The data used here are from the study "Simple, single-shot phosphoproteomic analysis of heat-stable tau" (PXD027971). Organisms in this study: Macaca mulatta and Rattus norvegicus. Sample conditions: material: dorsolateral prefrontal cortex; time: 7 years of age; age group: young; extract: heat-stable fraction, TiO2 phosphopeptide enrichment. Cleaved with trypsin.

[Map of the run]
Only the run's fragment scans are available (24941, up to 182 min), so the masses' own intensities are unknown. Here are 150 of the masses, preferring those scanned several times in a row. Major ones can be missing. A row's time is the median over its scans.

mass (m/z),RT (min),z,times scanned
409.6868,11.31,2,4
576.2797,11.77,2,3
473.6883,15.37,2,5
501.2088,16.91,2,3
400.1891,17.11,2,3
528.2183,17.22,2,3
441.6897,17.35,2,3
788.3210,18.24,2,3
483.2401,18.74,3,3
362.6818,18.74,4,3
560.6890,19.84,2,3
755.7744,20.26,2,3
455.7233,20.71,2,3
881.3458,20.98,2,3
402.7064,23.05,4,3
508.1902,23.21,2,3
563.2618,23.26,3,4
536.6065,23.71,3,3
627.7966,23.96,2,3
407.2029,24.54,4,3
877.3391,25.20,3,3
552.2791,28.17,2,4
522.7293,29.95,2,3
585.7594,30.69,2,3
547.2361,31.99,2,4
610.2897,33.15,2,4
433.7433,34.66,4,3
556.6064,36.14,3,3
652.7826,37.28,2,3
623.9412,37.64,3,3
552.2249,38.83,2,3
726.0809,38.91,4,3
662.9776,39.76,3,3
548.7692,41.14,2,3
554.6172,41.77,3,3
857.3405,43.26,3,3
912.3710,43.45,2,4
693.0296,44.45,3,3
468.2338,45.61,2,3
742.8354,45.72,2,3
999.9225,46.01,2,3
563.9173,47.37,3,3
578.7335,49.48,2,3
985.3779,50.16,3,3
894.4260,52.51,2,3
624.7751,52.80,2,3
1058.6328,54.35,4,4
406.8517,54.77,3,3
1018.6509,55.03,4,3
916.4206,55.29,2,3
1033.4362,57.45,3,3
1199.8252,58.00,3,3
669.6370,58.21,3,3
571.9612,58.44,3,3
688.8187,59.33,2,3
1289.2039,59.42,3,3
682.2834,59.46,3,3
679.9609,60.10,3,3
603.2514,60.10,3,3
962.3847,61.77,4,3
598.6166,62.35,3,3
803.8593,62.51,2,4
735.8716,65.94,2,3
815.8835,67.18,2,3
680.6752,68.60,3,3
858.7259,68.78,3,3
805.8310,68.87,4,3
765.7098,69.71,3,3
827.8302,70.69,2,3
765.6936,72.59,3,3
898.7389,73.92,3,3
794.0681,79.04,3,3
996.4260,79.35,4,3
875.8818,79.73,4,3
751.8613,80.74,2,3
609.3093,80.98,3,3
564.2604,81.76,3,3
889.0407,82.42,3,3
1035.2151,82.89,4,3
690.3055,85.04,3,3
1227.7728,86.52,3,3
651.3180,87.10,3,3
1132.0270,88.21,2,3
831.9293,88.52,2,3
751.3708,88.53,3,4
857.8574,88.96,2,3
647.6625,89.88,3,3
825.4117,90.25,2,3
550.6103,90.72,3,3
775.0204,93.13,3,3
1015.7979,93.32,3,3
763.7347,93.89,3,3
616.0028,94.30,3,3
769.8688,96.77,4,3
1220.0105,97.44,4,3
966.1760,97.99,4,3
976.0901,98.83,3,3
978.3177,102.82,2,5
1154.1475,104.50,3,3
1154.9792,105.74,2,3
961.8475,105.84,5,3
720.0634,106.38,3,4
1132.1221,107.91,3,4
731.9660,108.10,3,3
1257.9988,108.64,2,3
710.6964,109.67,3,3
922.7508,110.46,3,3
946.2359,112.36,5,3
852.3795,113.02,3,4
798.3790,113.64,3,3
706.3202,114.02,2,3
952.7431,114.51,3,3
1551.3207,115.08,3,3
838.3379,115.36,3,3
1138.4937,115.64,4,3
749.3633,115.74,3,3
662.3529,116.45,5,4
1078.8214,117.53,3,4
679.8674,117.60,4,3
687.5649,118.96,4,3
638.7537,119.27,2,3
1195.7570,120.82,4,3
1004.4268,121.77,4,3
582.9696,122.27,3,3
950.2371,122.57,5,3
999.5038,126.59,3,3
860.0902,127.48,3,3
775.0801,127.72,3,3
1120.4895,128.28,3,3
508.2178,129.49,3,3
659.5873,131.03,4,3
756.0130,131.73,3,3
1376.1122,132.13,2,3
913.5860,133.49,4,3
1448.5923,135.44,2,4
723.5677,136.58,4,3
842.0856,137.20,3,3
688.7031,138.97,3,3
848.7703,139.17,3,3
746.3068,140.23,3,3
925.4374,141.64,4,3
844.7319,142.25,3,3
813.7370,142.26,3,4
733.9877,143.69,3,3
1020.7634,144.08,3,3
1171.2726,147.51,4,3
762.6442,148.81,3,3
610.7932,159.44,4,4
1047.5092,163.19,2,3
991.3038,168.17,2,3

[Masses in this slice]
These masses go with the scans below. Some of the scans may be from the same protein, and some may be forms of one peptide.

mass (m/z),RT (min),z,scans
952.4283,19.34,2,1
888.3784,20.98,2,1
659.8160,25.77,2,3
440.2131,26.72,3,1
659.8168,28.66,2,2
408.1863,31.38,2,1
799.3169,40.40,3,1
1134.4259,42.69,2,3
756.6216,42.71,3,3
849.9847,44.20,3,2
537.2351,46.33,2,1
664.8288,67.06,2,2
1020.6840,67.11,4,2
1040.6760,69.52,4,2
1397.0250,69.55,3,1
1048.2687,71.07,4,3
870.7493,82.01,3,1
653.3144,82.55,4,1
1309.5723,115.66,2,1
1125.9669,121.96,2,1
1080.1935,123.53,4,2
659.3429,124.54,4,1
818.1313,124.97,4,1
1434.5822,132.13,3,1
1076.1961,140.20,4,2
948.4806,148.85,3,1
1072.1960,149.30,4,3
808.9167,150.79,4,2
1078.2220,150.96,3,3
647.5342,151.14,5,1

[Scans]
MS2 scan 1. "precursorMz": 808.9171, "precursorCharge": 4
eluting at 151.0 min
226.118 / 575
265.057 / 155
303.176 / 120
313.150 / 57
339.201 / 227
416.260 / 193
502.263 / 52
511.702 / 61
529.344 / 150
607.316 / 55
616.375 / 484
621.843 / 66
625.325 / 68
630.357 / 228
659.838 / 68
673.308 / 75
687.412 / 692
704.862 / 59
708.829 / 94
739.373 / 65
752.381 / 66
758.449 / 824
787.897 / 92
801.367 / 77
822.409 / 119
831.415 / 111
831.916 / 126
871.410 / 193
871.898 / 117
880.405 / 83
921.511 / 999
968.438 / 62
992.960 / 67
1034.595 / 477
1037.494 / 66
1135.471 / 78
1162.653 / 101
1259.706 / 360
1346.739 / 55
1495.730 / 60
Ions assigned: int. PQ at 226.12 | int. PS[+79.9663] at 265.06 | y2 at 303.18 | int. SPQ at 313.15 | int. PQL at 339.20 | y3 at 416.26 | int. PQLY at 502.26 | y4 at 529.34 | y5 at 616.38 | y11-NH3^2+ at 621.84 | y11^2+ at 630.36 | y6 at 687.41 | y7 at 758.45 | y8 at 921.51 | y9 at 1034.60 | y10 at 1162.65 | y11 at 1259.71 | y12 at 1346.74
Best match: TLPS[+79.9663]PPPEEAHLPLAGQASPQLYAASLLQR (more likely than not) or T[+79.9663]LPSPPPEEAHLPLAGQASPQLYAASLLQR (less likely) or TLPSPPPEEAHLPLAGQAS[+79.9663]PQLYAASLLQR (less likely)
These differ only in where the modification sits.
From: Bassoon presynaptic cytomatrix protein (BSN, F7G7A7)

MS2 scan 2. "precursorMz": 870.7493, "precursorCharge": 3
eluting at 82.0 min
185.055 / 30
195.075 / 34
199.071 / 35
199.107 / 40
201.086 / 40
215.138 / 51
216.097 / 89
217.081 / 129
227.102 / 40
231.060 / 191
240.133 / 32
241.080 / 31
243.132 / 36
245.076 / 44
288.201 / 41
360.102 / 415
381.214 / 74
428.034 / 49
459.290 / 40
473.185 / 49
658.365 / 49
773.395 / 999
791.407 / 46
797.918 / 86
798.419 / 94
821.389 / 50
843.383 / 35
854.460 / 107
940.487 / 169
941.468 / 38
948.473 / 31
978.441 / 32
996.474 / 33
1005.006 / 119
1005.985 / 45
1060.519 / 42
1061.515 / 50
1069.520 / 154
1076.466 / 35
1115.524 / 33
Ions assigned: b2 at 231.06 | b3 at 360.10 | y3 at 381.21 | b4 at 473.19 | y14^2+ at 797.92 | y14^2+ isotope at 798.42 | y15^2+ at 854.46 | y17^2+ at 940.49 | y18^2+ at 1005.01 | y19-H2O^2+ at 1060.52 | y19^2+ at 1069.52 | b20^2+ at 1115.52
Best match: DDEIEEGDLPEHKRPSAPVDFSK (highly likely)
From: LRP chaperone MESD (MESD, G7MYN0)

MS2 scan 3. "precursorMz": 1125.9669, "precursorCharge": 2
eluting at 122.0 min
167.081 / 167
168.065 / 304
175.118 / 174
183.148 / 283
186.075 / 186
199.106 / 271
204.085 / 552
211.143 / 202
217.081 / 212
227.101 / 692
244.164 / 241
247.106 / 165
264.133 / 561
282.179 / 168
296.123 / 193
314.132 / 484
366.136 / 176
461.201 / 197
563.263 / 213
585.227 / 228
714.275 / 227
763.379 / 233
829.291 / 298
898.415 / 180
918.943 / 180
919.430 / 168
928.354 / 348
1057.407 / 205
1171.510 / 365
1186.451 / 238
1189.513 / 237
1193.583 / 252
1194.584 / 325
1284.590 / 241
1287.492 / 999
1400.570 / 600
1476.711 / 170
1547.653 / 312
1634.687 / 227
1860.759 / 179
Ions assigned: b2 at 217.08 | y2 at 244.16 | int. SPE-H2O at 296.12 | int. SPE at 314.13 | int. PESF at 461.20 | y5 at 585.23 | y6 at 714.28 | y7 at 829.29 | y8 at 928.35 | y9 at 1057.41 | y10 at 1186.45 | y11-H3PO4 at 1189.51 | y11 at 1287.49 | y12 at 1400.57 | y13 at 1547.65 | y14 at 1634.69 | y16 at 1860.76
Best match: ESSSPESFITEEVDESSS[+79.9663]PK (more likely than not) or ESSSPESFITEEVDESS[+79.9663]SPK (less likely) or ESSSPESFITEEVDES[+79.9663]SSPK (less likely)
These differ only in where the modification sits.
From: E3 ubiquitin-protein ligase (EGK_12455, G7NPJ3)

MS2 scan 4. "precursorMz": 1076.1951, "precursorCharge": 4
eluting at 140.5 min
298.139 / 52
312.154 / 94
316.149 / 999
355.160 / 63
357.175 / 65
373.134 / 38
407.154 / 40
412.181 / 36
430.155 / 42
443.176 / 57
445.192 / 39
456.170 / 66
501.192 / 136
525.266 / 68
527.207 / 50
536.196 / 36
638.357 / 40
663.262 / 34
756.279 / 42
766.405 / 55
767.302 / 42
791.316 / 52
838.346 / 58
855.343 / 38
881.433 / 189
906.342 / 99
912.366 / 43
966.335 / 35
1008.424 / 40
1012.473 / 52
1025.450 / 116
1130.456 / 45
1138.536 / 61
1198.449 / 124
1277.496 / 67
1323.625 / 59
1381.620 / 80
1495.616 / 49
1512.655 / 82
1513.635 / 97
Ions assigned: y3-H2O at 298.14 | int. PVD at 312.15 | y3 at 316.15 | int. PQE at 355.16 | int. LQD at 357.18 | b3 at 373.13 | int. YQD at 407.15 | int. PQEG at 412.18 | b4 at 430.16 | int. PSEE at 443.18 | y4 at 445.19 | int. PDNE at 456.17 | b5 at 501.19 | int. PQEGI at 525.27 | int. PDNEA at 527.21 | int. QDYE at 536.20 | int. PSEEGY at 663.26 | b8 at 855.34 | b9 at 912.37 | b10-NH3 at 1008.42 | b10 at 1025.45 | b11 at 1138.54 | b13 at 1381.62 | b14 at 1512.66
Best match: NEEGAPQEGILQDMPVDPDNEAYEM[+15.9949]PSEEGYQDYEPEA (highly likely)
From: Alpha-synuclein (SNCA, P61143)

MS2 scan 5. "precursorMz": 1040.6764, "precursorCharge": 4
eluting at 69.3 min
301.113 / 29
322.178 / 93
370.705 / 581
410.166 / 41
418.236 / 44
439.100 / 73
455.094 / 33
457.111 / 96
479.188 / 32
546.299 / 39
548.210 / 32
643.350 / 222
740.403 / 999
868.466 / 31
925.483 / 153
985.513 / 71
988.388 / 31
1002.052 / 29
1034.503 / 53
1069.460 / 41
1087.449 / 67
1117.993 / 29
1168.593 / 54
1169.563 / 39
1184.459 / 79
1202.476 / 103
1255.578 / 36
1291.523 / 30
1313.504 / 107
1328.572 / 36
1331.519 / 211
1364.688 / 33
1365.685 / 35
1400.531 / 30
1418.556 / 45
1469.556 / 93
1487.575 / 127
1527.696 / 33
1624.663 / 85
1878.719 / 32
Ions assigned: int. QDG at 301.11 | y6^2+ at 322.18 | y7^2+ at 370.71 | y4 at 418.24 | y5 at 546.30 | y6 at 643.35 | y7 at 740.40 | y8 at 868.47 | y9 at 925.48 | y19-H3PO4^2+ at 985.51 | b8 at 988.39 | y19^2+ at 1034.50 | b9 at 1087.45 | y20^2+ at 1117.99 | b10-H2O at 1184.46 | b10 at 1202.48 | b11-H2O at 1313.50 | b11 at 1331.52 | y13 at 1364.69 | y13 isotope at 1365.69 | b12-H2O at 1400.53 | b12 at 1418.56 | b13-H3PO4 at 1487.58
Best match: EEVDEDRDVDESS[+79.9663]PQDS[+79.9663]PPSRVS[+79.9663]PVQDGQPPQTAAR (more likely than not) or EEVDEDRDVDESS[+79.9663]PQDS[+79.9663]PPS[+79.9663]RVSPVQDGQPPQTAAR (less likely)
These differ only in where the modification sits.
From: Microtubule-associated protein (MAPT, F6R387)

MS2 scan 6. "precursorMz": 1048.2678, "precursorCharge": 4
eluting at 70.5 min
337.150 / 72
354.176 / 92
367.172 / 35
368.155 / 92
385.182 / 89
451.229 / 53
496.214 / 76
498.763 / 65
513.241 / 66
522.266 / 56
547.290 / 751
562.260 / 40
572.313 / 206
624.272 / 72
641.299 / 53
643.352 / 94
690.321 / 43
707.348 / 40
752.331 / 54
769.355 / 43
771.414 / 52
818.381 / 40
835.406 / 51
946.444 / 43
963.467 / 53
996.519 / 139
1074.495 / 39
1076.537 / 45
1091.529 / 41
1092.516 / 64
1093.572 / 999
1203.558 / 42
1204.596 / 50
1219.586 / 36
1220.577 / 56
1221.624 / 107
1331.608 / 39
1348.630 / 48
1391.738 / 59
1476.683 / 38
Ions assigned: b3-NH3 at 337.15 | b3 at 354.18 | int. QQQ at 385.18 | b4 at 451.23 | y9^2+ at 498.76 | int. QQQQ at 513.24 | int. PPQQA at 522.27 | y10^2+ at 547.29 | b5-NH3 at 562.26 | y5 at 572.31 | y6 at 643.35 | b6-NH3 at 690.32 | b6 at 707.35 | y7 at 771.41 | b7-NH3 at 818.38 | b7 at 835.41 | b8-NH3 at 946.44 | b8 at 963.47 | y9 at 996.52 | b9-NH3 at 1074.50 | y10-NH3 at 1076.54 | b9 at 1091.53 | y10 at 1093.57 | y11-NH3 at 1204.60 | b10 at 1219.59 | y11 at 1221.62 | b11-NH3 at 1331.61 | b11 at 1348.63 | y13 at 1391.74 | b12 at 1476.68
Best match: QPQPQQQQQQQ[+0.9840]QQQQQQQQQQGLGLQPPQQAPTQAR (less likely) or QPQPQQQQQQ[+0.9840]QQQQQQQQQQQGLGLQPPQQAPTQAR (less likely) or QPQPQQQQQ[+0.9840]QQQQQQQQQQQQGLGLQPPQQAPTQAR (less likely) or QPQPQQQQQQQQQQQQQQQQQGLGLQPPQQAPTQAR via the M+1 peak (less likely)
From: Bassoon presynaptic cytomatrix protein (BSN, F7G7A7), if the peptide is right

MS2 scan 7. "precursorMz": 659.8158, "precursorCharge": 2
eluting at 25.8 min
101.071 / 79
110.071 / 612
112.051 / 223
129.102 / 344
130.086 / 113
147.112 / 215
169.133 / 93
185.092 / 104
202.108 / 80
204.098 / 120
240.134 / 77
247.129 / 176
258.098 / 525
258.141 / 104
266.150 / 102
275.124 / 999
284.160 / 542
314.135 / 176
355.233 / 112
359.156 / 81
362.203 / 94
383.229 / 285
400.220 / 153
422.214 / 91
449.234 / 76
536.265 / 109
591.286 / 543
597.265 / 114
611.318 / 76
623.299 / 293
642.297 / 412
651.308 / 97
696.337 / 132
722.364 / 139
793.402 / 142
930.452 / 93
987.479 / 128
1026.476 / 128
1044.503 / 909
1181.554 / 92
Ions assigned: Imm-Q at 101.07 | Imm-H at 110.07 | y1-H2O at 129.10 | y1-NH3 at 130.09 | y1 at 147.11 | a2 at 247.13 | y2-NH3 at 258.14 | b2 at 275.12 | b3-H2O at 314.14 | y3 at 362.20 | y4 at 449.23 | y5 at 536.27 | y12^2+ at 591.29 | b6 at 597.27 | y6 at 623.30 | parent-NH3^2+ at 651.31 | b7 at 696.34 | y7 at 722.36 | y8 at 793.40 | y9 at 930.45 | y10 at 987.48 | y11 at 1044.50 | y12 at 1181.55
Best match: HHGGHAVSSSSQK (almost certain)
From: Bassoon presynaptic cytomatrix protein (BSN, F7G7A7)

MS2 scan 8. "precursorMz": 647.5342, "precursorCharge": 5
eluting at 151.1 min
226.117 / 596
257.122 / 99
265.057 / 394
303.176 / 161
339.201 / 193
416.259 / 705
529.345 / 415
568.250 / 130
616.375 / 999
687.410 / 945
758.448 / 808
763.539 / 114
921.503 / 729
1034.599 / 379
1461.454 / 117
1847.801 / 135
Ions assigned: int. PQ at 226.12 | int. AGQ at 257.12 | int. PS[+79.9663] at 265.06 | y2 at 303.18 | int. PQL at 339.20 | y3 at 416.26 | y4 at 529.35 | y5 at 616.38 | y6 at 687.41 | y7 at 758.45 | y8 at 921.50 | y9 at 1034.60
Best match: TLPS[+79.9663]PPPEEAHLPLAGQASPQLYAASLLQR via the M+1 peak (about even) or TLPSPPPEEAHLPLAGQAS[+79.9663]PQLYAASLLQR via the M+1 peak (about even)
These differ only in where the modification sits.
From: Bassoon presynaptic cytomatrix protein (BSN, F7G7A7)

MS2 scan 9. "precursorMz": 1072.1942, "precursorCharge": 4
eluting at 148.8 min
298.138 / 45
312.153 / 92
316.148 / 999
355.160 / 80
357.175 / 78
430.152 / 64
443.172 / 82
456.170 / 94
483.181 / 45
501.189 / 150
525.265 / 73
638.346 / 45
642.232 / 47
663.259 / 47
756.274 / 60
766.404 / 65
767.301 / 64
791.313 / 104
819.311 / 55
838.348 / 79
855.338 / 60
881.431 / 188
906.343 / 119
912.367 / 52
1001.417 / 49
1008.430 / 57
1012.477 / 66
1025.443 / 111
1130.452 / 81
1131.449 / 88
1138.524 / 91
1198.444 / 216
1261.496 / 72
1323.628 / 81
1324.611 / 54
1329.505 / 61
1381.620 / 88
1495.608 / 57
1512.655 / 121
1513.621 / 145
Compared with scan 4, this peptide measures about 16.00 Da lighter. Recurring here: scan 4's b5, b8, b9, b10, b11, b13, b14 and y3.
Ions assigned: y3-H2O at 298.14 | int. PVD at 312.15 | y3 at 316.15 | int. PQE at 355.16 | int. LQD at 357.18 | b4 at 430.15 | int. PSEE at 443.17 | int. PDNE at 456.17 | b5-H2O at 483.18 | b5 at 501.19 | int. PQEGI at 525.27 | int. PQEGIL at 638.35 | int. PSEEGY at 663.26 | b8 at 855.34 | b9 at 912.37 | b10-NH3 at 1008.43 | b10 at 1025.44 | b11 at 1138.52 | y11 at 1329.51 | b13 at 1381.62 | b14-NH3 at 1495.61 | b14 at 1512.66
Best match: NEEGAPQEGILQDMPVDPDNEAYEMPSEEGYQDYEPEA (highly likely)
From: Alpha-synuclein (SNCA, P61143)

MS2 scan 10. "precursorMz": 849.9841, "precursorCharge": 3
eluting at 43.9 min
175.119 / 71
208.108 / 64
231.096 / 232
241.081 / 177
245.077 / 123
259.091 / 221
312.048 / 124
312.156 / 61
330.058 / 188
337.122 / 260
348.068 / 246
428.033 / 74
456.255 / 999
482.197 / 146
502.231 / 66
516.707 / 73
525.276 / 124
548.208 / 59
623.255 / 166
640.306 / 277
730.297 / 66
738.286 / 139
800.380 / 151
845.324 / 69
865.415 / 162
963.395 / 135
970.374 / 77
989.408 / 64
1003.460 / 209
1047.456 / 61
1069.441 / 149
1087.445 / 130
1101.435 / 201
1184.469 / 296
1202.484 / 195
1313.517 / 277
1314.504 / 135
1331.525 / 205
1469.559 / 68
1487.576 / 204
Ions assigned: y1 at 175.12 | a2 at 231.10 | b2-H2O at 241.08 | int. DE at 245.08 | b2 at 259.09 | y4 at 456.26 | y8^2+ at 482.20 | y9-H3PO4^2+ at 516.71 | y5-H3PO4 at 525.28 | y5 at 623.26 | y6-H3PO4 at 640.31 | y6 at 738.29 | y8-H3PO4 at 865.42 | y8 at 963.40 | b8-H2O at 970.37 | y17-H3PO4^2+ at 989.41 | b9-H2O at 1069.44 | b9 at 1087.45 | b10-H2O at 1184.47 | b10 at 1202.48 | b11-H2O at 1313.52 | b11-NH3 at 1314.50 | b11 at 1331.53 | b13-H3PO4 at 1487.58
Best match: EEVDEDRDVDESS[+79.9663]PQDS[+79.9663]PPSR (highly likely)
From: Microtubule-associated protein (MAPT, F6R387)

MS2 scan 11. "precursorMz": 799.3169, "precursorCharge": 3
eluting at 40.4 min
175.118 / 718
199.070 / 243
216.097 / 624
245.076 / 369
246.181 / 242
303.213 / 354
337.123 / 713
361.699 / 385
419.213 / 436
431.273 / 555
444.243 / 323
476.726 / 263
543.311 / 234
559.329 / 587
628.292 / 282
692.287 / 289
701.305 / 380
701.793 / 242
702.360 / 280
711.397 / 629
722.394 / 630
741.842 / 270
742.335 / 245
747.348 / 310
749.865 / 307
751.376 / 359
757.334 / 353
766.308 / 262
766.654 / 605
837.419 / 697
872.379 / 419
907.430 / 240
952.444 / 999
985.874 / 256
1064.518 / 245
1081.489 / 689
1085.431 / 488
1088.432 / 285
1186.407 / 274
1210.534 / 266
Ions assigned: y1 at 175.12 | int. DE at 245.08 | y2 at 303.21 | y5^2+ at 361.70 | y6^2+ at 419.21 | y3 at 431.27 | b4 at 444.24 | y7^2+ at 476.73 | y4 at 559.33 | b6-H3PO4 at 628.29 | y5 at 722.39 | b7-H3PO4 at 757.33 | parent-H3PO4^3+ at 766.65 | y6 at 837.42 | y7 at 952.44 | y8 at 1081.49 | y18-H3PO4^2+ at 1085.43 | b10-H3PO4 at 1088.43 | b10 at 1186.41 | y9 at 1210.53
Best match: KSLDS[+79.9663]DESEDEEDDYQQKR (more likely than not) or KSLDSDES[+79.9663]EDEEDDYQQKR (less likely) or KS[+79.9663]LDSDESEDEEDDYQQKR (less likely)
These differ only in where the modification sits.
From: PDGFA associated protein 1 (PDAP1, F7BKG0)

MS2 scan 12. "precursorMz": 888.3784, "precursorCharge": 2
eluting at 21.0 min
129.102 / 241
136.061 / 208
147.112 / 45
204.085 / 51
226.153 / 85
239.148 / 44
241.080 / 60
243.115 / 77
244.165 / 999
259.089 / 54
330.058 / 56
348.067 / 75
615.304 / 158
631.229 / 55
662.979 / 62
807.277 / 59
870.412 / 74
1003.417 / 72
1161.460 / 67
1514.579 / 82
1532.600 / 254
Ions assigned: y1-H2O at 129.10 | y1 at 147.11 | y2-H2O at 226.15 | b2-H2O at 241.08 | y2 at 244.17 | b2 at 259.09 | y7 at 615.30 | y11 at 1003.42 | b10 at 1161.46 | b15-H2O at 1514.58 | b15 at 1532.60
Best match: EEEEQKESGDGAAGDPK (highly likely)
From: PDGFA associated protein 1 (PDAP1, F7BKG0)

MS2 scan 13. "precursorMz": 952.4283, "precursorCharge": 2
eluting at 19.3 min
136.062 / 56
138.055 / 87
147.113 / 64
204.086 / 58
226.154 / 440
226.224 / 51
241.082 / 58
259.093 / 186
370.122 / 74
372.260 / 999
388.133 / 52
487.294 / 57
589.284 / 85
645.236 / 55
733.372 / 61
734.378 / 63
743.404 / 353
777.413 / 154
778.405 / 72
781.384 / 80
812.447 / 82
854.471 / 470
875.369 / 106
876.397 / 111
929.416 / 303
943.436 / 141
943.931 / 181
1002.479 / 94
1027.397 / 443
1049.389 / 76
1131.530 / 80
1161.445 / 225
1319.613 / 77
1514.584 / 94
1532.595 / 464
Relative to scan 12, this peptide measures about 128.10 Da heavier. Recurring here: scan 12's b2, b10, b15 and y1. Moved by the same mass: scan 12's y2 to 372.26 (y3 here), y7 to 743.40 (y8 here), y11 to 1131.53 (y12 here).
Ions assigned: y1 at 147.11 | int. PK at 226.15 | b2-H2O at 241.08 | b2 at 259.09 | b3-H2O at 370.12 | y3 at 372.26 | b3 at 388.13 | y4 at 487.29 | b5 at 645.24 | y8 at 743.40 | parent-H2O^2+ at 943.44 | parent-H2O^2+ isotope at 943.93 | y11 at 1002.48 | y12 at 1131.53 | b10 at 1161.45 | b15-H2O at 1514.58 | b15 at 1532.60
Best match: EEEEQKESGDGAAGDPKK (almost certain)
From: PDGFA associated protein 1 (PDAP1, F7BKG0)

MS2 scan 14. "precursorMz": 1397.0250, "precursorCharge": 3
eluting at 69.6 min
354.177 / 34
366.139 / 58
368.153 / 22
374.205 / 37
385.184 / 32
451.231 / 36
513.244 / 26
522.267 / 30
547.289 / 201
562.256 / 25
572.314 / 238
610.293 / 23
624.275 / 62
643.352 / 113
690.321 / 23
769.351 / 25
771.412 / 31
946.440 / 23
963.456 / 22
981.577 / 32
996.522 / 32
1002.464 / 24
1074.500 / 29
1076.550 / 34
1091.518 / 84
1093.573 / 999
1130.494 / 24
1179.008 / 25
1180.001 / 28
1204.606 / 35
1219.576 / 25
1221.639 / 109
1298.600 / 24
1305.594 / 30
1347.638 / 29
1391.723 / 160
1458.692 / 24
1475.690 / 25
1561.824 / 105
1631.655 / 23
Ions assigned: b3 at 354.18 | int. QQQ at 385.18 | b4 at 451.23 | int. QQQQ at 513.24 | int. PPQQA at 522.27 | y10^2+ at 547.29 | b5-NH3 at 562.26 | y5 at 572.31 | int. PQQQQ at 610.29 | y6 at 643.35 | b6-NH3 at 690.32 | y7 at 771.41 | b8-NH3 at 946.44 | b8 at 963.46 | y9 at 996.52 | b9-NH3 at 1074.50 | y10-NH3 at 1076.55 | b9 at 1091.52 | y10 at 1093.57 | y11-NH3 at 1204.61 | b10 at 1219.58 | y11 at 1221.64 | b11 at 1347.64 | y13 at 1391.72 | b12 at 1475.69 | y15 at 1561.82
Best match: QPQPQQQQQQQQQQQQQQQQQGLGLQPPQQAPTQAR (highly likely)
From: Bassoon presynaptic cytomatrix protein (BSN, F7G7A7)

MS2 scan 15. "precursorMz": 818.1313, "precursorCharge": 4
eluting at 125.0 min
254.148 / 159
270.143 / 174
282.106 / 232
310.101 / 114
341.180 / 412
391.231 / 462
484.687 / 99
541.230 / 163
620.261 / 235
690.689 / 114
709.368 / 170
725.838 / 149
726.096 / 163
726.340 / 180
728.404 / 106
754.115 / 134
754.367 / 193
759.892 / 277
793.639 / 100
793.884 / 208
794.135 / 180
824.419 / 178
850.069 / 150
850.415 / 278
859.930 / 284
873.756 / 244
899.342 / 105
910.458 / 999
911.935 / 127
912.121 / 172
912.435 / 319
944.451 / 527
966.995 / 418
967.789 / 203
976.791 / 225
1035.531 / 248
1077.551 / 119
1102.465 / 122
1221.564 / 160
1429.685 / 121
Ions assigned: b3-H2O at 254.15 | b4-H3PO4 at 341.18 | y3 at 391.23 | b12-H3PO4^2+ at 620.26 | y19^3+ at 690.69 | y13^2+ at 709.37 | y14^2+ at 759.89 | parent-H3PO4^4+ at 793.64 | parent-H3PO4^4+ isotope at 793.88 | parent-H3PO4^4+ 2nd isotope at 794.14 | y15^2+ at 824.42 | y23^3+ at 850.07 | y16^2+ at 859.93 | y24^3+ at 873.76 | y17^2+ at 910.46 | y26^3+ at 944.45 | y18^2+ at 967.00 | y19^2+ at 1035.53 | y10 at 1077.55 | b11-H3PO4 at 1102.47
Best match: ASLS[+79.9663]PDASDFEHITAETPSRPLSSTSNPFK (about even) or AS[+79.9663]LSPDASDFEHITAETPSRPLSSTSNPFK (less likely) or ASLSPDAS[+79.9663]DFEHITAETPSRPLSSTSNPFK (less likely)
These differ only in where the modification sits.
From: Sperm antigen with calponin homology and coiled-coil domains 1 (SPECC1, F6YFS0)

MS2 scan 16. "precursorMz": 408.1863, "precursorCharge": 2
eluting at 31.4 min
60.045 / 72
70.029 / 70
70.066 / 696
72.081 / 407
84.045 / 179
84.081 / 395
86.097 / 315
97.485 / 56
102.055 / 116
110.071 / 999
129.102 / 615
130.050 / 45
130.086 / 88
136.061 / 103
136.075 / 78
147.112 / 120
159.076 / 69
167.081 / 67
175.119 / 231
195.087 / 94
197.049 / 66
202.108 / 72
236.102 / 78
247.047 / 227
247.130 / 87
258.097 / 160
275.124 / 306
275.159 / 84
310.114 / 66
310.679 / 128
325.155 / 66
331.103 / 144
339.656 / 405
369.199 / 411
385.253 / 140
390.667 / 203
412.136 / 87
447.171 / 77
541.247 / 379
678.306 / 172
Ions assigned: Imm-H at 110.07 | y1 at 175.12 | a2 at 247.13 | b2 at 275.12 | int. HGD at 310.11 | y6^2+ at 339.66 | y3 at 369.20 | b4 at 447.17 | y5 at 541.25 | y6 at 678.31
Best match: HHGDHGR (almost certain)
From: Bassoon presynaptic cytomatrix protein (BSN, F7G7A7)

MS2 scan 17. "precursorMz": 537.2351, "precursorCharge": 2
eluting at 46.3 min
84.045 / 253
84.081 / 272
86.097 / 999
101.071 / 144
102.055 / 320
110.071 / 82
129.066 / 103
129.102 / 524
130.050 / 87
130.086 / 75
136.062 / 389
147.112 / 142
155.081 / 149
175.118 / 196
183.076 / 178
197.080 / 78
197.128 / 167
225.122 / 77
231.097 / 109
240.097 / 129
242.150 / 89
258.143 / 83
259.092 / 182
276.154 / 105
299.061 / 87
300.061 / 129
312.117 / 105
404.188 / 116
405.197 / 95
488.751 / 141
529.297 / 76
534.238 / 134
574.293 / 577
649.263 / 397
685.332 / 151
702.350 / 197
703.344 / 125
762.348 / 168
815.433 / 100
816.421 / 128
Ions assigned: a1 at 84.05 | Imm-K-NH3 at 84.08 | Imm-L/I at 86.10 | Imm-Q at 101.07 | Imm-E at 102.06 | y1-H2O at 129.10 | y1-NH3 at 130.09 | y1 at 147.11 | a2 at 155.08 | b2 at 183.08 | y2-H2O at 258.14 | y2 at 276.15 | b3 at 312.12 | y3 at 405.20 | y4 at 534.24 | y5 at 649.26 | y6 at 762.35
Best match: [-17.0265]-QAELDEEEK (almost certain)
From: Bassoon presynaptic cytomatrix protein (BSN, F7G7A7) (or a close relative)

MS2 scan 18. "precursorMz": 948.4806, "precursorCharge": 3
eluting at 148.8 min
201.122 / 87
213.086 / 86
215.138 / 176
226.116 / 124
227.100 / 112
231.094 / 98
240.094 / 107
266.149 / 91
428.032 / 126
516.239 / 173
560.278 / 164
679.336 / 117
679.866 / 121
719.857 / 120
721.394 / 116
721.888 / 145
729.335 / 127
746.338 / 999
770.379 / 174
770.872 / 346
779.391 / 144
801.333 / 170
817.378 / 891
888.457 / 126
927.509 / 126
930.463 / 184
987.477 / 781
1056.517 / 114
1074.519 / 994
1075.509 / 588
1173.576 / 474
Ions assigned: b2 at 215.14 | y4 at 560.28 | b14-H3PO4^2+ at 679.87 | b14-H2O^2+ at 719.86 | y6 at 746.34 | b15-H2O^2+ at 770.38 | b15-NH3^2+ at 770.87 | b15^2+ at 779.39 | y7 at 817.38 | y8 at 930.46 | y9 at 987.48 | y10-H2O at 1056.52 | y10 at 1074.52 | y11 at 1173.58
Best match: TIEGLRS[+79.9663]PPPSGIATLVSGIAGEEQQR (more likely than not) or TIEGLRSPPPS[+79.9663]GIATLVSGIAGEEQQR (less likely)
These differ only in where the modification sits.
From: Dynactin subunit 1 (DCTN1, F6T5H8)

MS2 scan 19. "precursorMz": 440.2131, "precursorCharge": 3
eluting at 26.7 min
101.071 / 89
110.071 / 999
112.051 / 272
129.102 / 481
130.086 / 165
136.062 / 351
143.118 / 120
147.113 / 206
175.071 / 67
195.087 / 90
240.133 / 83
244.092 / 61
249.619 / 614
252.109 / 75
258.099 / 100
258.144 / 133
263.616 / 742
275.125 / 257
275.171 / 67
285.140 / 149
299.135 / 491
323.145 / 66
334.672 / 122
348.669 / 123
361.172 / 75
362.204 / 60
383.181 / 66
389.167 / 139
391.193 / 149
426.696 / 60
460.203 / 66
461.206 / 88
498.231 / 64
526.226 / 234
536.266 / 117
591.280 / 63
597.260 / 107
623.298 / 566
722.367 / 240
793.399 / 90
The same neutral mass as scan 7, in a different charge state. The peaks in common include that scan's b6, y1, y3, y5, y6, y7, y8 and y12^2+.
Ions assigned: Imm-Q at 101.07 | Imm-H at 110.07 | y1-H2O at 129.10 | y1-NH3 at 130.09 | y1 at 147.11 | int. SS at 175.07 | b4^2+ at 195.09 | int. HGG at 252.11 | y2-NH3 at 258.14 | b5^2+ at 263.62 | b2 at 275.13 | y2 at 275.17 | b6^2+ at 299.14 | int. GGHA at 323.15 | b7^2+ at 348.67 | a4 at 361.17 | y3 at 362.20 | b8-H2O^2+ at 383.18 | b4 at 389.17 | b9-H2O^2+ at 426.70 | a5 at 498.23 | b5 at 526.23 | y5 at 536.27 | y12^2+ at 591.28 | b6 at 597.26 | y6 at 623.30 | y7 at 722.37 | y8 at 793.40
Best match: HHGGHAVSSSSQK (almost certain)
From: Bassoon presynaptic cytomatrix protein (BSN, F7G7A7)

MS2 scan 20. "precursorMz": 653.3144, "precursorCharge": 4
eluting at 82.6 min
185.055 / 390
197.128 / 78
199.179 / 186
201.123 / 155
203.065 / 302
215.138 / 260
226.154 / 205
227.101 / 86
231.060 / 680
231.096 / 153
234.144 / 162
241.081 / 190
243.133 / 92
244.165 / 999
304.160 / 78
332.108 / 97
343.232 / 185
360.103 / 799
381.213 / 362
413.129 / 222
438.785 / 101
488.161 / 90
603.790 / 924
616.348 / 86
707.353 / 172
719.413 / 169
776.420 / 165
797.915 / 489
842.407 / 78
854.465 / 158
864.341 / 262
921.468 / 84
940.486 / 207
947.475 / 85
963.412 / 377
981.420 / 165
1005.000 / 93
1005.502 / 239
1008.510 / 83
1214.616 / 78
The same neutral mass as scan 2, in a different charge state. The peaks in common include that scan's b2, b3, y3, y14^2+, y15^2+, y17^2+ and y18^2+.
Ions assigned: a2 at 203.07 | b2 at 231.06 | y2 at 234.14 | a3 at 332.11 | b3 at 360.10 | y3 at 381.21 | y11^2+ at 616.35 | y14^2+ at 797.92 | y15^2+ at 854.47 | y17^2+ at 940.49 | y9 at 947.48 | y18^2+ at 1005.00
Best match: DDEIEEGDLPEHKRPSAPVDFSK (highly likely)
From: LRP chaperone MESD (MESD, G7MYN0)

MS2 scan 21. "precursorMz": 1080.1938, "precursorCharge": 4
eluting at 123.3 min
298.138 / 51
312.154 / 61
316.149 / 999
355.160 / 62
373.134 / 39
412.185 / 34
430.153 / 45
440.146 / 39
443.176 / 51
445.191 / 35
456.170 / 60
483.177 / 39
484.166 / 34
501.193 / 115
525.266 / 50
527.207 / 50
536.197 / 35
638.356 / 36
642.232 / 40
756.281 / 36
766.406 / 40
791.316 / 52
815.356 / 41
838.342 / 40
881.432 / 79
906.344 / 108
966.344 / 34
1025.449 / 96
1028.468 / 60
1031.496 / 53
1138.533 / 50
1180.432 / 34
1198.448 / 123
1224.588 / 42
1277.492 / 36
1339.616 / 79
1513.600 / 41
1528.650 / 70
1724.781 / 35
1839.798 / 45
Compared with scan 4, the neutral mass is about 15.99 Da heavier. Recurring here: scan 4's b3, b4, b5, b10, b11, y3 and y4. Moved by the same mass: scan 4's b14 to 1528.65.
Ions assigned: y3-H2O at 298.14 | int. PVD at 312.15 | y3 at 316.15 | int. PQE at 355.16 | b3 at 373.13 | b4 at 430.15 | int. YEM[+15.9949] at 440.15 | int. PSEE at 443.18 | y4 at 445.19 | int. PDNE at 456.17 | b5-H2O at 483.18 | b5-NH3 at 484.17 | b5 at 501.19 | int. PQEGI at 525.27 | int. PDNEA at 527.21 | int. QDYE at 536.20 | b10 at 1025.45 | b11 at 1138.53 | y13 at 1513.60 | b14 at 1528.65 | b16 at 1724.78 | b17 at 1839.80
Best match: NEEGAPQEGILQDM[+15.9949]PVDPDNEAYEM[+15.9949]PSEEGYQDYEPEA (highly likely)
From: Alpha-synuclein (SNCA, P61143)

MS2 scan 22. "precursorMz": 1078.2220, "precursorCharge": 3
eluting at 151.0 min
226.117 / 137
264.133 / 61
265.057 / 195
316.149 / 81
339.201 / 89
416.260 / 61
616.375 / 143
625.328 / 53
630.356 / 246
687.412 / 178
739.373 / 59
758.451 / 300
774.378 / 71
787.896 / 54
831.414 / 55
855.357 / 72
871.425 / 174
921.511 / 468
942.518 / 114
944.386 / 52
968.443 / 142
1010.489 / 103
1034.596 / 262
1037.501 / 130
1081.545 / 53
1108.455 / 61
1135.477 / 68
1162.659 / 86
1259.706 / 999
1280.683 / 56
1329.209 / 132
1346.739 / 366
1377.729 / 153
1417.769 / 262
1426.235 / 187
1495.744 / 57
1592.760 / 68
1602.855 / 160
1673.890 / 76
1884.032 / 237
Ions assigned: int. PQ at 226.12 | int. PS[+79.9663] at 265.06 | int. PQL at 339.20 | y3 at 416.26 | y5 at 616.38 | y11^2+ at 630.36 | y6 at 687.41 | y7 at 758.45 | y8 at 921.51 | y18^2+ at 942.52 | y9 at 1034.60 | y10 at 1162.66 | y11 at 1259.71 | y24^2+ at 1280.68 | y25^2+ at 1329.21 | y12 at 1346.74 | y26^2+ at 1377.73 | y13 at 1417.77 | y15 at 1602.86 | y16 at 1673.89 | y18 at 1884.03
Best match: TLPS[+79.9663]PPPEEAHLPLAGQASPQLYAASLLQR (highly likely) or T[+79.9663]LPSPPPEEAHLPLAGQASPQLYAASLLQR (less likely)
These differ only in where the modification sits.
From: Bassoon presynaptic cytomatrix protein (BSN, F7G7A7)

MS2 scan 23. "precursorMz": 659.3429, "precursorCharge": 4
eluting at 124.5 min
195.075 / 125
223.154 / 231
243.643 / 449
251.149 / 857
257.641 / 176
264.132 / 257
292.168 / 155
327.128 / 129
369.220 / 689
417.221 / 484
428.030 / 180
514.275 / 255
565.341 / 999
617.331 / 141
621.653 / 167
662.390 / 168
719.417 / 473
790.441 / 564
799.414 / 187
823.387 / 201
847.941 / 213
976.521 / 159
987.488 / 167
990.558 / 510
Ions assigned: a2 at 223.15 | b2 at 251.15 | b5-H3PO4^2+ at 257.64 | y3 at 369.22 | b4-H3PO4 at 417.22 | b5-H3PO4 at 514.28 | y5 at 565.34 | y6 at 662.39 | y7 at 719.42 | y8 at 790.44 | y16-NH3^2+ at 847.94 | y10 at 990.56
Best match: HLPS[+79.9663]PPLTQEVDLHSIAGPPVPPR (highly likely)
From: SOS Ras/Rac guanine nucleotide exchange factor 1 (SOS1, A0A5F7ZNX6)

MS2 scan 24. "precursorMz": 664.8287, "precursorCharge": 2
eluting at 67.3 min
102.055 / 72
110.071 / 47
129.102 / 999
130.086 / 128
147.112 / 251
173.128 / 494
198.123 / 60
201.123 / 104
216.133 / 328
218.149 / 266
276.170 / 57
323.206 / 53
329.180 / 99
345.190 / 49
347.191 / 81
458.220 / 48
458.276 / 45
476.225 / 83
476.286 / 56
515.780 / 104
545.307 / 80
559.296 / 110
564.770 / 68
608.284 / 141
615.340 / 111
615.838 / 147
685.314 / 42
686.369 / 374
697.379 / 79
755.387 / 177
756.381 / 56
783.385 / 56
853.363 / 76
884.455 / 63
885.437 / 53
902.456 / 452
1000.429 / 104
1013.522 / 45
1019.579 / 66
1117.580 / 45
Ions assigned: Imm-E at 102.06 | y1-H2O at 129.10 | y1-NH3 at 130.09 | y1 at 147.11 | a2 at 173.13 | int. SK-H2O at 198.12 | b2 at 201.12 | int. SK at 216.13 | y2 at 218.15 | int. KF at 276.17 | y3-H2O at 329.18 | y3 at 347.19 | y4-H2O at 458.22 | b4-H2O at 458.28 | b4 at 476.29 | y9-H3PO4^2+ at 515.78 | b5-H3PO4 at 545.31 | y10-H3PO4^2+ at 559.30 | y9^2+ at 564.77 | y10^2+ at 608.28 | parent-H3PO4^2+ at 615.84 | y6 at 686.37 | y7-H3PO4 at 755.39 | y7 at 853.36 | y8-H3PO4 at 902.46 | y8 at 1000.43 | b9-H3PO4 at 1013.52 | y10-H3PO4 at 1117.58
Best match: ISKFS[+79.9663]PIEEAK (almost certain)
From: Bassoon presynaptic cytomatrix protein (BSN, F7G7A7)

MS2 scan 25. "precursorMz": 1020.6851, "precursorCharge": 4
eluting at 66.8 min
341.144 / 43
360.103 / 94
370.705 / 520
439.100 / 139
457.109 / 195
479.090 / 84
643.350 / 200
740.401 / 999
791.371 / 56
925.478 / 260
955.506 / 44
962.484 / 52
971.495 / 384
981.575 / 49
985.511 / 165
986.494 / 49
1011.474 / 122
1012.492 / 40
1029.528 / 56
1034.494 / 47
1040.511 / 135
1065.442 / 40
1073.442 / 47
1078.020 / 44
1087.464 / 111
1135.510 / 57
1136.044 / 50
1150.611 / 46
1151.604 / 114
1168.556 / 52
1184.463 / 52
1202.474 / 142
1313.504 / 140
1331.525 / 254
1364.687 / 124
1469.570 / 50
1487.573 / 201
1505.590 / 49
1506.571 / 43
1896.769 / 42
Ions assigned: int. PQD at 341.14 | int. DED at 360.10 | y7^2+ at 370.71 | y6 at 643.35 | y7 at 740.40 | y9 at 925.48 | y19-H3PO4^2+ at 985.51 | y19^2+ at 1034.49 | y10 at 1040.51 | y20^2+ at 1078.02 | b9 at 1087.46 | y21^2+ at 1135.51 | y11 at 1168.56 | b10-H2O at 1184.46 | b10 at 1202.47 | b11-H2O at 1313.50 | b11 at 1331.53 | y13 at 1364.69 | b13-H3PO4 at 1487.57
Best match: EEVDEDRDVDESS[+79.9663]PQDSPPSRVS[+79.9663]PVQDGQPPQTAAR (about even) or EEVDEDRDVDESSPQDS[+79.9663]PPSRVS[+79.9663]PVQDGQPPQTAAR (less likely) or EEVDEDRDVDESS[+79.9663]PQDSPPS[+79.9663]RVSPVQDGQPPQTAAR (less likely) or EEVDEDRDVDESSPQDS[+79.9663]PPS[+79.9663]RVSPVQDGQPPQTAAR (less likely)
These differ only in where the modification sits.
From: Microtubule-associated protein (MAPT, F6R387), if the peptide is right

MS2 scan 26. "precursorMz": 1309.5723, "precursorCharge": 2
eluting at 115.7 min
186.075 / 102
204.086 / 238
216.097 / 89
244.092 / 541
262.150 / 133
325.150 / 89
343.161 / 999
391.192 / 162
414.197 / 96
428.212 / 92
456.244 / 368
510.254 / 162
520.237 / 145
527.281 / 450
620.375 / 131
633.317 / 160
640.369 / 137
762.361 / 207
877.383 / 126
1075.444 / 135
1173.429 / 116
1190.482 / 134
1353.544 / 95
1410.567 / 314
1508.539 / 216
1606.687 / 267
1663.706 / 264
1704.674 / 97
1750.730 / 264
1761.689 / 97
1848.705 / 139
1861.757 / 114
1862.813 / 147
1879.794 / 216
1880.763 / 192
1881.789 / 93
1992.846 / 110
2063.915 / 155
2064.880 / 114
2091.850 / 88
Ions assigned: no ion series assigned
Best match: no confident match

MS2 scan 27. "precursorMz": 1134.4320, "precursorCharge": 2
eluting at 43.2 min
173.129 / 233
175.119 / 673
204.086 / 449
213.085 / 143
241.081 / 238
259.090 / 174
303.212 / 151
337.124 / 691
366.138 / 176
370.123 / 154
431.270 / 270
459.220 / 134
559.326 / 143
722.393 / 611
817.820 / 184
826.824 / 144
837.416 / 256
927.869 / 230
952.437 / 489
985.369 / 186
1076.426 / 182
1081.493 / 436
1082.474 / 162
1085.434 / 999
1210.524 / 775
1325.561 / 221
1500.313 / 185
Ions assigned: a2 at 173.13 | y1 at 175.12 | int. EE-H2O at 241.08 | int. EE at 259.09 | y2 at 303.21 | y3 at 431.27 | y4 at 559.33 | y5 at 722.39 | y13-H3PO4^2+ at 826.82 | y6 at 837.42 | y15-H3PO4^2+ at 927.87 | y7 at 952.44 | y16-H3PO4^2+ at 985.37 | y8 at 1081.49 | parent-H3PO4^2+ at 1085.43 | y9 at 1210.52 | y10 at 1325.56
Best match: SLDSDES[+79.9663]EDEEDDYQQKR (more likely than not) or SLDS[+79.9663]DESEDEEDDYQQKR (less likely)
These differ only in where the modification sits.
From: PDGFA associated protein 1 (PDAP1, F7BKG0)

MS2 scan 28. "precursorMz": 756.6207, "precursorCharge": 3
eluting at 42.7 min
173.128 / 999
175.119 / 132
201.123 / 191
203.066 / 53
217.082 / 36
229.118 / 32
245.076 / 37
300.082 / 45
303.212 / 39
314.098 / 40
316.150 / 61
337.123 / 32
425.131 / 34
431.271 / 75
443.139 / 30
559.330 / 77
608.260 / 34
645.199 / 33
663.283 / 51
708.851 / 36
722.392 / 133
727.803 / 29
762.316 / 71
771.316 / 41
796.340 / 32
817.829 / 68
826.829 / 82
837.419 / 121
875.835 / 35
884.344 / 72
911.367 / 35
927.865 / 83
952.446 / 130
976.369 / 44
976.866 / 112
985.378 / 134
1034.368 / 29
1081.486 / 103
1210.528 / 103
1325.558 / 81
Ions assigned: a2 at 173.13 | y1 at 175.12 | b2 at 201.12 | int. DS at 203.07 | int. DE-CO at 217.08 | int. LD at 229.12 | int. DE at 245.08 | y2 at 303.21 | b3 at 316.15 | y3 at 431.27 | y4 at 559.33 | y10^2+ at 663.28 | y5 at 722.39 | y11^2+ at 727.80 | y12-H3PO4^2+ at 762.32 | y13-H3PO4^2+ at 826.83 | y6 at 837.42 | y14-H3PO4^2+ at 884.34 | y15-H3PO4^2+ at 927.87 | y7 at 952.45 | y16-H3PO4^2+ at 985.38 | y16^2+ at 1034.37 | y8 at 1081.49 | y9 at 1210.53 | y10 at 1325.56
Best match: SLDSDES[+79.9663]EDEEDDYQQKR (almost certain)
From: PDGFA associated protein 1 (PDAP1, F7BKG0)

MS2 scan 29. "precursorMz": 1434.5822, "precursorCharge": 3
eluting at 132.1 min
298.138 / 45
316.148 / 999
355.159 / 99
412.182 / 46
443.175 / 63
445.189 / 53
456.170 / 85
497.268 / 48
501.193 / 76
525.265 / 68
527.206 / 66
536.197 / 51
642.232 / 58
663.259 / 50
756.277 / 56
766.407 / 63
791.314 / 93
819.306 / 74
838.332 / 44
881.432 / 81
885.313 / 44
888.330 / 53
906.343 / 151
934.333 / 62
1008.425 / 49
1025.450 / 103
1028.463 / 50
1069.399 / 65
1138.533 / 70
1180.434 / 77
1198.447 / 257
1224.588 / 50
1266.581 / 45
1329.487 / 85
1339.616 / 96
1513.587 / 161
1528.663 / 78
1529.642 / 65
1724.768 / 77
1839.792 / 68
The same neutral mass as scan 4, at another charge, but 8 min earlier. A modification may sit on another residue here, which would move the fragments between the two sites. Shared peaks include that scan's b5, b10, b11, y3 and y4.
Ions assigned: y3-H2O at 298.14 | y3 at 316.15 | int. PQE at 355.16 | int. PQEG at 412.18 | int. PSEE at 443.18 | y4 at 445.19 | int. PDNE at 456.17 | b5 at 501.19 | int. PQEGI at 525.27 | int. PDNEA at 527.21 | int. QDYE at 536.20 | int. PSEEGY at 663.26 | b10-NH3 at 1008.43 | b10 at 1025.45 | b11 at 1138.53 | b12 at 1266.58 | y11 at 1329.49 | y13 at 1513.59 | b14 at 1528.66 | b16 at 1724.77 | b17 at 1839.79
Best match: NEEGAPQEGILQDM[+15.9949]PVDPDNEAYEMPSEEGYQDYEPEA (highly likely)
From: Alpha-synuclein (SNCA, P61143)

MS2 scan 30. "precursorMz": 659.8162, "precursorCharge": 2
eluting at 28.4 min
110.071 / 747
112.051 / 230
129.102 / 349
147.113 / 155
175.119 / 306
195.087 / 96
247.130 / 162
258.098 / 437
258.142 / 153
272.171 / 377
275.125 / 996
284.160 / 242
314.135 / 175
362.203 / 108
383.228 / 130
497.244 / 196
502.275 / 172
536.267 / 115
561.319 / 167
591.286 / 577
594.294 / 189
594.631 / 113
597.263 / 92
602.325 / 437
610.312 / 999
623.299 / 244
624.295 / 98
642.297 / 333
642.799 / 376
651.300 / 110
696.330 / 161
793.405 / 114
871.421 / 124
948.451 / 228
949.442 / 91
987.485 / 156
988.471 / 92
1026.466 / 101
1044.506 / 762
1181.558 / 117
The same neutral mass as scan 19, at another charge, but 2 min later. Shared peaks include scan 19's b2, b6, y1, y3, y5, y6, y8 and y12^2+.
Ions assigned: Imm-H at 110.07 | y1-H2O at 129.10 | y1 at 147.11 | int. HG at 195.09 | a2 at 247.13 | y2-NH3 at 258.14 | b2 at 275.13 | b3-H2O at 314.14 | y3 at 362.20 | y5 at 536.27 | y12^2+ at 591.29 | b6 at 597.26 | y6 at 623.30 | parent-NH3^2+ at 651.30 | b7 at 696.33 | y8 at 793.41 | y10 at 987.49 | y11 at 1044.51 | y12 at 1181.56
Best match: HHGGHAVSSSSQK (almost certain)
From: Bassoon presynaptic cytomatrix protein (BSN, F7G7A7)

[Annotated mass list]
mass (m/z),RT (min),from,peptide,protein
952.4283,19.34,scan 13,EEEEQKESGDGAAGDPKK,PDAP1
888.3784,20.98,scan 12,EEEEQKESGDGAAGDPK,PDAP1
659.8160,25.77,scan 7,HHGGHAVSSSSQK,BSN
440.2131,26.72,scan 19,HHGGHAVSSSSQK,BSN
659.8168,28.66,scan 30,HHGGHAVSSSSQK,BSN
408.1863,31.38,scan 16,HHGDHGR,BSN
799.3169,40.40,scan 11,KSLDS[+79.9663]DESEDEEDDYQQKR (site uncertain),PDAP1
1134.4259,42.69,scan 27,SLDSDES[+79.9663]EDEEDDYQQKR (site uncertain),PDAP1
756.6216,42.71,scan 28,SLDSDES[+79.9663]EDEEDDYQQKR,PDAP1
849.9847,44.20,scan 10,EEVDEDRDVDESS[+79.9663]PQDS[+79.9663]PPSR,MAPT
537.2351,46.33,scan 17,[-17.0265]-QAELDEEEK,BSN (or a close relative)
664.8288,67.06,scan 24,ISKFS[+79.9663]PIEEAK,BSN
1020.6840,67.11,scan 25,EEVDEDRDVDESS[+79.9663]PQDSPPSRVS[+79.9663]PVQDGQPPQTAAR (only a guess),"MAPT, if the peptide is right"
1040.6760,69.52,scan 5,EEVDEDRDVDESS[+79.9663]PQDS[+79.9663]PPSRVS[+79.9663]PVQDGQPPQTAAR (site uncertain),MAPT
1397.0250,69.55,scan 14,QPQPQQQQQQQQQQQQQQQQQGLGLQPPQQAPTQAR,BSN
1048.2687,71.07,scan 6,QPQPQQQQQQQ[+0.9840]QQQQQQQQQQGLGLQPPQQAPTQAR (only a guess),"BSN, if the peptide is right"
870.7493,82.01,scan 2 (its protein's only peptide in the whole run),DDEIEEGDLPEHKRPSAPVDFSK,MESD (rests on one peptide)
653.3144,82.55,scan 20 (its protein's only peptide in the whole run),DDEIEEGDLPEHKRPSAPVDFSK,MESD (rests on one peptide)
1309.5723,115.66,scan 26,unknown,-
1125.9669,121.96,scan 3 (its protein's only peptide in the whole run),ESSSPESFITEEVDESSS[+79.9663]PK (site uncertain),E3 ubiquitin-protein ligase (G7NPJ3) (rests on one peptide)
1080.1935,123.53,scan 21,NEEGAPQEGILQDM[+15.9949]PVDPDNEAYEM[+15.9949]PSEEGYQDYEPEA,SNCA
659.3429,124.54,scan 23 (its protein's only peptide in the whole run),HLPS[+79.9663]PPLTQEVDLHSIAGPPVPPR,SOS1 (rests on one peptide)
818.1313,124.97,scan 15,ASLS[+79.9663]PDASDFEHITAETPSRPLSSTSNPFK (site uncertain),SPECC1
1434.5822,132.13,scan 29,NEEGAPQEGILQDM[+15.9949]PVDPDNEAYEMPSEEGYQDYEPEA,SNCA
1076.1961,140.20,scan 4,NEEGAPQEGILQDMPVDPDNEAYEM[+15.9949]PSEEGYQDYEPEA,SNCA
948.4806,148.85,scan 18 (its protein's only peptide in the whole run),TIEGLRS[+79.9663]PPPSGIATLVSGIAGEEQQR (site uncertain),DCTN1 (rests on one peptide)
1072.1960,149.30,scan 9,NEEGAPQEGILQDMPVDPDNEAYEMPSEEGYQDYEPEA,SNCA
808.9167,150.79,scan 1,TLPS[+79.9663]PPPEEAHLPLAGQASPQLYAASLLQR (site uncertain),BSN
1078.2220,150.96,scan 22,TLPS[+79.9663]PPPEEAHLPLAGQASPQLYAASLLQR (site uncertain),BSN
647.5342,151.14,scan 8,TLPS[+79.9663]PPPEEAHLPLAGQASPQLYAASLLQR via the M+1 peak (site uncertain),BSN

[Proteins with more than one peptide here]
- Scans 1, 7, 8, 14, 16, 17, 19, 22, 24 and 30: 6 peptides of Bassoon presynaptic cytomatrix protein (BSN, F7G7A7). These scans cover residues 2678-2707, 2744-2752, 3151-3161, 3380-3392, 3430-3436 and 3559-3594 of its 3722 residues. 1 of the peptides could also come from a close relative. Scan 6 may belong here too.
- Scans 5 and 10: 2 peptides of Microtubule-associated protein (MAPT, F6R387). These scans cover residues 216-251 of its 776 residues. Scan 25 may belong here too.
- Scans 11, 12, 13, 27 and 28: 4 peptides of PDGFA associated protein 1 (PDAP1, F7BKG0). These scans cover residues 46-63 and 66-84 of its 191 residues.